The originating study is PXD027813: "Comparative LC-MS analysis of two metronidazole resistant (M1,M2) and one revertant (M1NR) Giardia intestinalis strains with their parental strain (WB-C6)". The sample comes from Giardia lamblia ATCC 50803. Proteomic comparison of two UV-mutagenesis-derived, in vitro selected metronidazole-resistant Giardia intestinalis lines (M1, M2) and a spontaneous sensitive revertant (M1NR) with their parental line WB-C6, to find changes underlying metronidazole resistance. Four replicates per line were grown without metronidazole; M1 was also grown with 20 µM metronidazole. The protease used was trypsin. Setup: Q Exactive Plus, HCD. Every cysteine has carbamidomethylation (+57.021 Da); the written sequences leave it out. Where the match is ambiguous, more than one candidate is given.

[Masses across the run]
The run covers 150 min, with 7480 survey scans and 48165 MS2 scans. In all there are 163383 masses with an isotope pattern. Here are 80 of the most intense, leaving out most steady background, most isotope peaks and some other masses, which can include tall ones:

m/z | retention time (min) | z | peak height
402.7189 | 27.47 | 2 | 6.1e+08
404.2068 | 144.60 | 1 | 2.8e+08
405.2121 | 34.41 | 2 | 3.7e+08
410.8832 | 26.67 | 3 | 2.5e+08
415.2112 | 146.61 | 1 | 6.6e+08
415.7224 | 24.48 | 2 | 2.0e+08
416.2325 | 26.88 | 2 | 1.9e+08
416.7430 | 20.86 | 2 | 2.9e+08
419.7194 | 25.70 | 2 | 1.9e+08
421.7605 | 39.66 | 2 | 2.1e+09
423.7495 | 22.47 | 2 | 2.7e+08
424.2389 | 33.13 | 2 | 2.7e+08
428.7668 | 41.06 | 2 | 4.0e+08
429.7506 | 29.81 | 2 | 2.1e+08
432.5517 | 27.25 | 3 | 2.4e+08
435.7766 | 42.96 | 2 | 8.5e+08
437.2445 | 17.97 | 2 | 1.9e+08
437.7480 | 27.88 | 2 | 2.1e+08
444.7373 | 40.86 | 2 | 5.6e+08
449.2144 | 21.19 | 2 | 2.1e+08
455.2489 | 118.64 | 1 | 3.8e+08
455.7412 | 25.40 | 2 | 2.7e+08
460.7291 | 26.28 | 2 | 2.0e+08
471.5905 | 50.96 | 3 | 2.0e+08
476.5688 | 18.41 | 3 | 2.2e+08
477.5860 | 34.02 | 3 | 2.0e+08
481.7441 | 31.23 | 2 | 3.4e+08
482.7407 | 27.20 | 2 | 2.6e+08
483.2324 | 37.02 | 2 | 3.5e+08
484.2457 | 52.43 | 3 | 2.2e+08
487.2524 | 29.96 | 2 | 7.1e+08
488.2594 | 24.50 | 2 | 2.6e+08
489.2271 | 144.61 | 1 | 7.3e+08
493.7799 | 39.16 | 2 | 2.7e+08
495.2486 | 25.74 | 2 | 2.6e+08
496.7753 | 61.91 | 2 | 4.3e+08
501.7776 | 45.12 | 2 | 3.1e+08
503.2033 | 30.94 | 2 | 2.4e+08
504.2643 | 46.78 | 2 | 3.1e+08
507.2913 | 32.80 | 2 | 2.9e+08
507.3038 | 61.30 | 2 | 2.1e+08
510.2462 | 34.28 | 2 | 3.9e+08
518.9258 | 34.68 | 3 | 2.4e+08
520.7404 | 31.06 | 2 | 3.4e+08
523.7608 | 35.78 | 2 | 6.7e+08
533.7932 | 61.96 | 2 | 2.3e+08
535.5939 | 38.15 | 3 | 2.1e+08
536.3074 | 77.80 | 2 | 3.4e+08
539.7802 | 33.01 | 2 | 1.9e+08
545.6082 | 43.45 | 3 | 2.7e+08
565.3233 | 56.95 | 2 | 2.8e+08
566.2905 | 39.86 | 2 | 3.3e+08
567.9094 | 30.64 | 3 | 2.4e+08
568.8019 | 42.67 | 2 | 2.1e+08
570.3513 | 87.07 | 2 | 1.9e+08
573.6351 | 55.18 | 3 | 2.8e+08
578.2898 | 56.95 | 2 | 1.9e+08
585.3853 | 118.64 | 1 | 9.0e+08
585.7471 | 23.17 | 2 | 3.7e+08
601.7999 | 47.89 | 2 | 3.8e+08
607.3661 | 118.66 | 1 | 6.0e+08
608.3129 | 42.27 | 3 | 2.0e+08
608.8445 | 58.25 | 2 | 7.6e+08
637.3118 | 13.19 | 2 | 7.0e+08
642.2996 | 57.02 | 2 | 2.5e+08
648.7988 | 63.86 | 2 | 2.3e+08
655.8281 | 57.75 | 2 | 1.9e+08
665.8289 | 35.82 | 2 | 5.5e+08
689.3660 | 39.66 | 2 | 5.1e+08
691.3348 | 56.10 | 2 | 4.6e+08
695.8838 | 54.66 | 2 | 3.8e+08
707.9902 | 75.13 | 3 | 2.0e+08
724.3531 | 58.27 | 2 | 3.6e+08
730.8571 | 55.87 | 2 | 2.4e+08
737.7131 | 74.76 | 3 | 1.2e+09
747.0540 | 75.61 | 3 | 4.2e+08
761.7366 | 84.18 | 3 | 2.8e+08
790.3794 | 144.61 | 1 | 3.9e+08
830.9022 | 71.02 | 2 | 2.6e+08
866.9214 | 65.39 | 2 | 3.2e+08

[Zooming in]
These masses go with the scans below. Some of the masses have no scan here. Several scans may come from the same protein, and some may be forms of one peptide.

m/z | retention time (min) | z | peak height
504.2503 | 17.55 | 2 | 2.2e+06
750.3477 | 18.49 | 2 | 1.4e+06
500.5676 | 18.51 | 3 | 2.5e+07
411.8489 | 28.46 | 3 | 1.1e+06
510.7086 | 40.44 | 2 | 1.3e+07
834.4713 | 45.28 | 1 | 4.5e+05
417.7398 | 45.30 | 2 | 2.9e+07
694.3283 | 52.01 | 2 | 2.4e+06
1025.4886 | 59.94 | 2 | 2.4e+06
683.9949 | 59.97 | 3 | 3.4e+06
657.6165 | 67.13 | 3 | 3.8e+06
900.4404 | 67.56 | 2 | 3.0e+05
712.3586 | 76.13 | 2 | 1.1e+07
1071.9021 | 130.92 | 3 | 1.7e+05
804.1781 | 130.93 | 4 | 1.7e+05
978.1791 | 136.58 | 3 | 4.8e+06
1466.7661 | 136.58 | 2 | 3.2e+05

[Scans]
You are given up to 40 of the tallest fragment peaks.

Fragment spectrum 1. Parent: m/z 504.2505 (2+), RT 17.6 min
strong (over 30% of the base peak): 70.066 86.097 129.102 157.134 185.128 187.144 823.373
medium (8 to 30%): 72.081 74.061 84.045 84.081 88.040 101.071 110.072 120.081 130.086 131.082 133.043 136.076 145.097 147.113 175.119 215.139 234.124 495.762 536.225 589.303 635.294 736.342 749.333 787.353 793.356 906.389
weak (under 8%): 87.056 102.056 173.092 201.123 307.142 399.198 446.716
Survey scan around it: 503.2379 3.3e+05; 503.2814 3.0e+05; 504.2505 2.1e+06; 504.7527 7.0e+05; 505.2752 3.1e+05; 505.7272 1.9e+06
Proposed peptides:
#1 ALSTVNCSR - 0.99
Ion assignments: [(175.119, "y1"), (536.225, "y4"), (635.294, "y5"), (736.342, "y6"), (823.373, "y7"), (185.128, "b2"), (157.134, "a2"), (201.123, "LS internal"), (72.081, "V immonium"), (74.061, "T immonium"), (86.097, "L/I immonium"), (87.056, "N immonium"), (133.043, "C(cam) immonium")]

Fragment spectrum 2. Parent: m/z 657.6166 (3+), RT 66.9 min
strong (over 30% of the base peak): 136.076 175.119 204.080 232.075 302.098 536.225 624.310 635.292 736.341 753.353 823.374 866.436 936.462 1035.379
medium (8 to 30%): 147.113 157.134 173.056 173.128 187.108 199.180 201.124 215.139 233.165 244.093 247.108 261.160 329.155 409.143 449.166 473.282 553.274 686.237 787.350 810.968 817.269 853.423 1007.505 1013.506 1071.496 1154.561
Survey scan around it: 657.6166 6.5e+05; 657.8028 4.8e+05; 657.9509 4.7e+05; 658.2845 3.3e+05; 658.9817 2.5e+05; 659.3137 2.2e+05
Compared with scan 1, this peptide measures about 963.34 Da heavier. The peaks in common include scan 1's y1, y4, y5, y6 and y7.
Proposed peptides:
#1 CAMADHMFALSTVNCSR - 0.99
Ion assignments: [(175.119, "y1"), (536.225, "y4"), (635.292, "y5"), (736.341, "y6"), (823.374, "y7"), (936.462, "y8"), (1154.561, "y10"), (232.075, "b2"), (686.237, "b6"), (409.143, "b7++"), (1035.379, "b9"), (204.080, "a2"), (173.128, "LS-CO internal"), (201.124, "LS internal")]

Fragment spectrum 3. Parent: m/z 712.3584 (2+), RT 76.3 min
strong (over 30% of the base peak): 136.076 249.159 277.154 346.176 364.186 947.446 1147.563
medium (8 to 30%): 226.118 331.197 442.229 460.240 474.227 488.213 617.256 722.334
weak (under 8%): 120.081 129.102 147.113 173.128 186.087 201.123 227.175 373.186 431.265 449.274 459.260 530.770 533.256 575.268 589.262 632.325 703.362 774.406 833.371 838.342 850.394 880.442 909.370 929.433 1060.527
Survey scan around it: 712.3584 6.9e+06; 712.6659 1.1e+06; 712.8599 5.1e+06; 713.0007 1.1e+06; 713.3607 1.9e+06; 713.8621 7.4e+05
Proposed peptides:
#1 YLSLPQFDEPSK - 0.99
Ion assignments: [(147.113, "y1"), (331.197, "y3"), (460.240, "y4"), (575.268, "y5"), (722.334, "y6"), (850.394, "y7"), (947.446, "y8"), (474.227, "y8++"), (1060.527, "y9"), (530.770, "y9++"), (1147.563, "y10"), (277.154, "b2"), (364.186, "b3"), (129.102, "y1-H2O"), (442.229, "y4-H2O"), (833.371, "y7-NH3"), (929.433, "y8-H2O"), (346.176, "b3-H2O"), (459.260, "b4-H2O"), (249.159, "a2"), (173.128, "LS-CO internal"), (201.123, "LS internal"), (226.118, "PQ internal"), (373.186, "PQF internal"), (488.213, "PQFD internal"), (617.256, "PQFDE internal"), (120.081, "F immonium"), (136.076, "Y immonium")]

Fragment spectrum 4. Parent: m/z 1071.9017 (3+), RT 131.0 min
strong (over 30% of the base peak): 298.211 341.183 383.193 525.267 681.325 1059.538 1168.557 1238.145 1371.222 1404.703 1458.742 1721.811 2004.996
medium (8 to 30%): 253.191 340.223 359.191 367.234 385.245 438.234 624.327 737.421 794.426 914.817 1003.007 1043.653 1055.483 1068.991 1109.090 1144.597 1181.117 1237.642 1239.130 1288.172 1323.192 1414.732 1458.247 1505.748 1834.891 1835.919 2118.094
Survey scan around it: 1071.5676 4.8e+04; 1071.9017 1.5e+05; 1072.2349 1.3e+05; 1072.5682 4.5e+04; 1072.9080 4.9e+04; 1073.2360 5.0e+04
Proposed peptides:
#1 ALLSSPAVDAAVIGLISETHVICTLGGEYGAK with an M+1 precursor - 0.99
Ion assignments: [(438.234, "y4"), (681.325, "y7"), (1055.483, "y10"), (1168.557, "y11"), (1404.703, "y13"), (1505.748, "y14"), (1721.811, "y16"), (1834.891, "y17"), (2004.996, "y19"), (1003.007, "y19++"), (2118.094, "y20"), (1059.538, "y20++"), (1109.090, "y21++"), (1144.597, "y22++"), (1237.642, "y24++"), (1371.222, "y27++"), (1414.732, "y28++"), (1458.247, "y29++"), (298.211, "b3"), (385.245, "b4"), (367.234, "b4-H2O"), (383.193, "PAVD internal"), (525.267, "PAVDAA internal"), (1238.145, "y24++ isotope"), (1458.742, "y29++ isotope")]

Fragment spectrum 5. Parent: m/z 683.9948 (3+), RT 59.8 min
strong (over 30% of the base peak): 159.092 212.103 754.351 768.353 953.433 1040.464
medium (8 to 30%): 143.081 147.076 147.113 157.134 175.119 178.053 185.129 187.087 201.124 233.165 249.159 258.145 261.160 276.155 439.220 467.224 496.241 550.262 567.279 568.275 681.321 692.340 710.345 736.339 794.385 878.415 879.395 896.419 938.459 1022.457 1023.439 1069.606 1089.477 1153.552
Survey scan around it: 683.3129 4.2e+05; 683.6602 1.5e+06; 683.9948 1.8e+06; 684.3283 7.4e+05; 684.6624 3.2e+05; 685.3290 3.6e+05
Proposed peptides:
#1 AAPNPSATWISGQSNAGYEK with an M+1 precursor - 0.99
Ion assignments: [(147.113, "y1"), (276.155, "y2"), (439.220, "y3"), (496.241, "y4"), (567.279, "y5"), (681.321, "y6"), (768.353, "y7"), (953.433, "y9"), (1040.464, "y10"), (143.081, "b2"), (710.345, "b8"), (896.419, "b9"), (258.145, "y2-H2O"), (1022.457, "y10-H2O"), (1023.439, "y10-NH3"), (568.275, "y11-H2O++"), (692.340, "b8-H2O"), (878.415, "b9-H2O"), (879.395, "b9-NH3"), (201.124, "IS internal"), (212.103, "PN internal"), (467.224, "PNPSA internal"), (159.092, "W immonium")]

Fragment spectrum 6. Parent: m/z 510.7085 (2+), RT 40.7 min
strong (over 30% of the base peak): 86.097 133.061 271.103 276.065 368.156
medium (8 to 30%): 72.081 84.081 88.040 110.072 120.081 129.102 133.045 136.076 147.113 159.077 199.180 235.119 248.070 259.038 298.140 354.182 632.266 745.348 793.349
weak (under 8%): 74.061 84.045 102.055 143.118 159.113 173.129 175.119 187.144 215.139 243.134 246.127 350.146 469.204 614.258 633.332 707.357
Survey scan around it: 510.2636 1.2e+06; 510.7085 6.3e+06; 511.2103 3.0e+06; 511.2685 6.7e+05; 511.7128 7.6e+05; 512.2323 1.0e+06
Proposed peptides:
#1 DCLYTPHD - 0.99
Ion assignments: [(271.103, "y2"), (368.156, "y3"), (469.204, "y4"), (632.266, "y5"), (745.348, "y6"), (276.065, "b2"), (350.146, "y3-H2O"), (614.258, "y5-H2O"), (88.040, "a1"), (248.070, "a2"), (235.119, "PH internal"), (74.061, "T immonium"), (86.097, "L/I immonium"), (110.072, "H immonium"), (133.045, "C(cam) immonium"), (136.076, "Y immonium")]

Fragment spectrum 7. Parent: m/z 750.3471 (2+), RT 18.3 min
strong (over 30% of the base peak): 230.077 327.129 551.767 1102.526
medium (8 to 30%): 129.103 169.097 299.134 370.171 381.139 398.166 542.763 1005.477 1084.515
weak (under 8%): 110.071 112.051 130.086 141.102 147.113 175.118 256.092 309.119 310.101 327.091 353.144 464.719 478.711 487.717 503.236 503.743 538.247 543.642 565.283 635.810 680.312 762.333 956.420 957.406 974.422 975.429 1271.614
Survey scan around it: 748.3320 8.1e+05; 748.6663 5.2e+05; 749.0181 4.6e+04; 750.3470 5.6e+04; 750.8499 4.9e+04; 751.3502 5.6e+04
Proposed peptides:
#1 DNPAPPEVDSHGHK - 0.99
Ion assignments: [(147.113, "y1"), (565.283, "y5"), (680.312, "y6"), (1005.477, "y9"), (503.236, "y9++"), (1102.526, "y10"), (551.767, "y10++"), (635.810, "y12++"), (230.077, "b2"), (327.129, "b3"), (398.166, "b4"), (129.103, "y1-H2O"), (130.086, "y1-NH3"), (1084.515, "y10-H2O"), (542.763, "y10-H2O++"), (309.119, "b3-H2O"), (310.101, "b3-NH3"), (381.139, "b4-NH3"), (299.134, "a3"), (370.171, "a4"), (141.102, "PA-CO internal"), (169.097, "PA internal"), (538.247, "PPEVD internal"), (110.071, "H immonium")]

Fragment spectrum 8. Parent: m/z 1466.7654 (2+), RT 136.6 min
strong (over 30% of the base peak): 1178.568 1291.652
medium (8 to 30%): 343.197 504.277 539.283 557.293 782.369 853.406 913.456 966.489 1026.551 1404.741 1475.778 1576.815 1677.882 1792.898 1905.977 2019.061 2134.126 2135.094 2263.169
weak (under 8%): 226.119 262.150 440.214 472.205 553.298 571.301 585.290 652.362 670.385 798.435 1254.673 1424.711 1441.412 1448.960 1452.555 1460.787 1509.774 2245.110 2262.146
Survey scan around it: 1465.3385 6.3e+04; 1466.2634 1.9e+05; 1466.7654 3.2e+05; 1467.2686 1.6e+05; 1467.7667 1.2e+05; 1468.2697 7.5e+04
Proposed peptides:
#1 VGSVVDIQDILDTTAILPDLAYDEISR with an M+1 precursor - 0.99
Ion assignments: [(262.150, "y2"), (504.277, "y4"), (782.369, "y6"), (853.406, "y7"), (966.489, "y8"), (1178.568, "y10"), (1291.652, "y11"), (1404.741, "y12"), (1475.778, "y13"), (1576.815, "y14"), (1677.882, "y15"), (1792.898, "y16"), (1905.977, "y17"), (2019.061, "y18"), (2262.146, "y20"), (343.197, "b4"), (557.293, "b6"), (798.435, "b8"), (913.456, "b9"), (1026.551, "b10"), (2245.110, "y20-NH3"), (226.119, "b3-H2O"), (539.283, "b6-H2O"), (652.362, "b7-H2O"), (1509.774, "b15-H2O"), (472.205, "DIQD internal")]

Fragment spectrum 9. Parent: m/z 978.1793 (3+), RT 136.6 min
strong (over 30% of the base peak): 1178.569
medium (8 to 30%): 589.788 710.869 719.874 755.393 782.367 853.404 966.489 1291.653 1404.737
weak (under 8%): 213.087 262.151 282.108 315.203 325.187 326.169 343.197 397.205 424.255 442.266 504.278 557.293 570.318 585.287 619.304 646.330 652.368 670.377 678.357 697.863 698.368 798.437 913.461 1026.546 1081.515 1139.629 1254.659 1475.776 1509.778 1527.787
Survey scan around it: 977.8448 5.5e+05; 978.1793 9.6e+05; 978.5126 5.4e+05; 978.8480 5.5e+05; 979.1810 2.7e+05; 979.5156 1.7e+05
Proposed peptides:
#1 VGSVVDIQDILDTTAILPDLAYDEISR with an M+1 precursor - 0.99
Ion assignments: [(262.151, "y2"), (504.278, "y4"), (619.304, "y5"), (782.367, "y6"), (853.404, "y7"), (966.489, "y8"), (1081.515, "y9"), (1178.569, "y10"), (589.788, "y10++"), (1291.653, "y11"), (646.330, "y11++"), (1404.737, "y12"), (1475.776, "y13"), (343.197, "b4"), (442.266, "b5"), (557.293, "b6"), (670.377, "b7"), (798.437, "b8"), (913.461, "b9"), (1026.546, "b10"), (1139.629, "b11"), (1254.659, "b12"), (1527.787, "b15"), (325.187, "b4-H2O"), (424.255, "b5-H2O"), (652.368, "b7-H2O"), (1509.778, "b15-H2O"), (315.203, "a4"), (213.087, "PD internal"), (326.169, "LPD internal"), (397.205, "PDLA internal")]

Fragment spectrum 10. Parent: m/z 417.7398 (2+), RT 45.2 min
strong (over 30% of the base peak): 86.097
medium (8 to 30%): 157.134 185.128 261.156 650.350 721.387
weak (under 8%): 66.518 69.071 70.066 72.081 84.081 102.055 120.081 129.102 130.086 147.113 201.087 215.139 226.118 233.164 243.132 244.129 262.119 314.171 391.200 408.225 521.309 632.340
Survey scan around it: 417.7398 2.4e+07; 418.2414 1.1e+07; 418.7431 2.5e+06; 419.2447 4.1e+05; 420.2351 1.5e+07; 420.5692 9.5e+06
Proposed peptides:
#1 IAELFNK - 0.99
Ion assignments: [(147.113, "y1"), (261.156, "y2"), (408.225, "y3"), (521.309, "y4"), (650.350, "y5"), (721.387, "y6"), (185.128, "b2"), (314.171, "b3"), (129.102, "y1-H2O"), (130.086, "y1-NH3"), (244.129, "y2-NH3"), (391.200, "y3-NH3"), (632.340, "y5-H2O"), (157.134, "a2"), (201.087, "AE internal"), (215.139, "EL-CO internal"), (243.132, "EL internal"), (262.119, "FN internal"), (84.081, "K-NH3 immonium"), (86.097, "L/I immonium"), (102.055, "E immonium"), (120.081, "F immonium")]

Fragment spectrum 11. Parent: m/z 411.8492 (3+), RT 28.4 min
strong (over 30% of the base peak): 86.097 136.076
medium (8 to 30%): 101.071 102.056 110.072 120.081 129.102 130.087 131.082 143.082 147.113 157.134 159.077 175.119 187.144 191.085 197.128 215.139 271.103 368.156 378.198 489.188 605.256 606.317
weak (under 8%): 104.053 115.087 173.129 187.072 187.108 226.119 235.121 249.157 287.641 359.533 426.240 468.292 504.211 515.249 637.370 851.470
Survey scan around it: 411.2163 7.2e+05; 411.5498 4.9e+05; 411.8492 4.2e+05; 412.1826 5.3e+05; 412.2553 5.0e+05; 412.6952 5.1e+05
Against scan 6, the neutral mass is about 213.12 Da heavier. The peaks in common include scan 6's y2 and y3. Shifted by that mass: that scan's b2 to 489.188 (b4 here).
Proposed peptides:
#1 GRDCLYTPHD - 0.90
Ion assignments: [(271.103, "y2"), (368.156, "y3"), (489.188, "b4"), (86.097, "L/I immonium"), (110.072, "H immonium"), (136.076, "Y immonium")]

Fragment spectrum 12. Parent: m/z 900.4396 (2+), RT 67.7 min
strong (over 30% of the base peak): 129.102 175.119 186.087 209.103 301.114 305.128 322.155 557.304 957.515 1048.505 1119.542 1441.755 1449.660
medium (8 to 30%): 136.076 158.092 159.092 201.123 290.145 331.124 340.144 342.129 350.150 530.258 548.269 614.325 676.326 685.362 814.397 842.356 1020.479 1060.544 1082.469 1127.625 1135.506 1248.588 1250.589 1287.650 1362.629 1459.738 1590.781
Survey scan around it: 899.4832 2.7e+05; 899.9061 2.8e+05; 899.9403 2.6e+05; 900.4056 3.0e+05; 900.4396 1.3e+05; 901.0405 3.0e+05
Proposed peptides:
#1 AHMTACGLPVFPQVDR with an M+1 precursor - 0.99
Ion assignments: [(175.119, "y1"), (290.145, "y2"), (614.325, "y5"), (957.515, "y8"), (1127.625, "y10"), (1287.650, "y11"), (1459.738, "y13"), (1590.781, "y14"), (209.103, "b2"), (340.144, "b3"), (158.092, "y1-NH3"), (1020.479, "b10-H2O")]

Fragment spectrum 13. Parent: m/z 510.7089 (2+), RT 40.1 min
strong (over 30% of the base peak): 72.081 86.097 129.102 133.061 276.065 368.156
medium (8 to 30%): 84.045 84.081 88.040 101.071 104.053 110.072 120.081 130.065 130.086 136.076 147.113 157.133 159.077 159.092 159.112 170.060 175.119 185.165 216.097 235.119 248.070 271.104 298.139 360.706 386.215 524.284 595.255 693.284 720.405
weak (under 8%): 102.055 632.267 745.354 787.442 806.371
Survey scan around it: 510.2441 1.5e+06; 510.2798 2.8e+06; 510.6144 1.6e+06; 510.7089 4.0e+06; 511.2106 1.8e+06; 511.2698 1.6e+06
The same precursor as scan 6. Recurring here: that scan's b2, y2, y3, y5 and y6.
Proposed peptides:
#1 DCLYTPHD - 0.98
Ion assignments: [(271.104, "y2"), (368.156, "y3"), (632.267, "y5"), (745.354, "y6"), (276.065, "b2"), (88.040, "a1"), (248.070, "a2"), (86.097, "L/I immonium"), (110.072, "H immonium"), (136.076, "Y immonium")]

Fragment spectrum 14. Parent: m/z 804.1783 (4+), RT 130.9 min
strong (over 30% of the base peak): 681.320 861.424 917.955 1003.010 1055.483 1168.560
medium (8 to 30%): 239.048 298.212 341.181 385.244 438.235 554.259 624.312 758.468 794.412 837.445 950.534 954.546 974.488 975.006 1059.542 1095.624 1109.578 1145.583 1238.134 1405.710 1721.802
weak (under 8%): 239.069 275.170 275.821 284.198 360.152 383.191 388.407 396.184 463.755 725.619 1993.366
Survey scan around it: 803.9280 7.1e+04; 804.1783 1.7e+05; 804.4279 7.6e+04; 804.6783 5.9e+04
Proposed peptides:
#1 ALLSSPAVDAAVIGLISETHVICTLGGEYGAK with an M+1 precursor - 0.90
Ion assignments: [(275.170, "y3"), (438.235, "y4"), (681.320, "y7"), (794.412, "y8"), (1055.483, "y10"), (1168.560, "y11"), (1721.802, "y16"), (861.424, "y16++"), (917.955, "y17++"), (974.488, "y18++"), (1003.010, "y19++"), (1059.542, "y20++"), (298.212, "b3"), (385.244, "b4"), (1095.624, "b12"), (1405.710, "y28-H2O++"), (284.198, "AVI internal"), (383.191, "PAVD internal")]

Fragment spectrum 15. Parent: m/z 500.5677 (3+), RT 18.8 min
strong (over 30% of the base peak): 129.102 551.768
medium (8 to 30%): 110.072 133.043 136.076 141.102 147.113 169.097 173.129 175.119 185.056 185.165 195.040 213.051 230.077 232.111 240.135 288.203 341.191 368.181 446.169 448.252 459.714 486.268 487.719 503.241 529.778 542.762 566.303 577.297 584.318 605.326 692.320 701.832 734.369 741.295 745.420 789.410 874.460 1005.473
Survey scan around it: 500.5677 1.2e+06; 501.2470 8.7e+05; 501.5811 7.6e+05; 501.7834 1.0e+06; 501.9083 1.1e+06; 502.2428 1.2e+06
The same neutral mass as scan 7, at another charge. The peaks in common include that scan's b2, y1, y9, y9++ and y10++.
Proposed peptides:
#1 DNPAPPEVDSHGHK - 0.90
Ion assignments: [(147.113, "y1"), (341.191, "y3"), (1005.473, "y9"), (503.241, "y9++"), (551.768, "y10++"), (230.077, "b2"), (129.102, "y1-H2O"), (542.762, "y10-H2O++"), (213.051, "b2-NH3"), (110.072, "H immonium")]

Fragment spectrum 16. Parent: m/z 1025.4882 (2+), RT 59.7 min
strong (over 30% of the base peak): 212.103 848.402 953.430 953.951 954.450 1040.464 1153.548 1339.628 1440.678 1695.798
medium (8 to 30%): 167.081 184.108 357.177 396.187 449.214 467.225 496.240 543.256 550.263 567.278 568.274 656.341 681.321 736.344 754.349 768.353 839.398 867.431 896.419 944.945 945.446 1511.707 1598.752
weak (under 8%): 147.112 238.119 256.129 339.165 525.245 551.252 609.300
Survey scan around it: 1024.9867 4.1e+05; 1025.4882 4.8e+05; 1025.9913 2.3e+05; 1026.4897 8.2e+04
Proposed peptides:
#1 AAPNPSATWISGQSNAGYEK with an M+1 precursor - 0.99
Ion assignments: [(147.112, "y1"), (496.240, "y4"), (567.278, "y5"), (681.321, "y6"), (768.353, "y7"), (953.430, "y9"), (1040.464, "y10"), (1339.628, "y12"), (1440.678, "y13"), (1511.707, "y14"), (1598.752, "y15"), (1695.798, "y16"), (848.402, "y16++"), (953.951, "y18++"), (609.300, "b7"), (896.419, "b9"), (568.274, "y11-H2O++"), (839.398, "y16-H2O++"), (944.945, "y18-H2O++"), (945.446, "y18-NH3++"), (184.108, "PN-CO internal"), (212.103, "PN internal"), (238.119, "PSA-H2O internal"), (256.129, "PSA internal"), (357.177, "PSAT internal"), (396.187, "PNPS internal"), (467.225, "PNPSA internal"), (543.256, "PSATW internal"), (656.341, "PSATWI internal"), (954.450, "y18++ isotope")]

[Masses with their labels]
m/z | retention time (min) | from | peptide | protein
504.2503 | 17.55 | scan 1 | ALSTVNCSR | Acyl-CoA synthetase (A0A644F3M5)
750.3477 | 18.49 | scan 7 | DNPAPPEVDSHGHK | Acyl-CoA synthetase (A0A644F3M5)
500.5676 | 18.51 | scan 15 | DNPAPPEVDSHGHK | Acyl-CoA synthetase (A0A644F3M5)
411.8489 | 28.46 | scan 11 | GRDCLYTPHD | Acyl-CoA synthetase (A0A644F3M5)
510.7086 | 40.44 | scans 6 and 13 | DCLYTPHD | Acyl-CoA synthetase (A0A644F3M5)
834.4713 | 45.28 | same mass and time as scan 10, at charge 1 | IAELFNK | Acyl-CoA synthetase (A0A644F3M5)
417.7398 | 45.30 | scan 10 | IAELFNK | Acyl-CoA synthetase (A0A644F3M5)
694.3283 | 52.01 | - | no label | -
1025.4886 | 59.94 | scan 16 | AAPNPSATWISGQSNAGYEK with an M+1 precursor | Acyl-CoA synthetase (A0A644F3M5)
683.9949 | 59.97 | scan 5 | AAPNPSATWISGQSNAGYEK with an M+1 precursor | Acyl-CoA synthetase (A0A644F3M5)
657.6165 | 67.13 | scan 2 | CAMADHMFALSTVNCSR | Acyl-CoA synthetase (A0A644F3M5)
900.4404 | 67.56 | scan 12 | AHMTACGLPVFPQVDR with an M+1 precursor | Acyl-CoA synthetase (A0A644F3M5)
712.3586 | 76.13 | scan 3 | YLSLPQFDEPSK | Acyl-CoA synthetase (A0A644F3M5)
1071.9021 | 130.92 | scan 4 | ALLSSPAVDAAVIGLISETHVICTLGGEYGAK with an M+1 precursor | Acyl-CoA synthetase (A0A644F3M5)
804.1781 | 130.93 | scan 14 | ALLSSPAVDAAVIGLISETHVICTLGGEYGAK with an M+1 precursor | Acyl-CoA synthetase (A0A644F3M5)
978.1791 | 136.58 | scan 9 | VGSVVDIQDILDTTAILPDLAYDEISR with an M+1 precursor | Acyl-CoA synthetase (A0A644F3M5)
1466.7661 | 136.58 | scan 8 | VGSVVDIQDILDTTAILPDLAYDEISR with an M+1 precursor | Acyl-CoA synthetase (A0A644F3M5)

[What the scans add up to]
- Scans 1, 2, 3, 4, 5, 6, 7, 8, 9, 10, 11, 12, 13, 14, 15 and 16: 11 peptides of Acyl-CoA synthetase (GL50803_0086511, A0A644F3M5). These scans cover residues 687-700, 702-750, 753-759, 762-820, 864-879 and 893-902 of its 902 residues.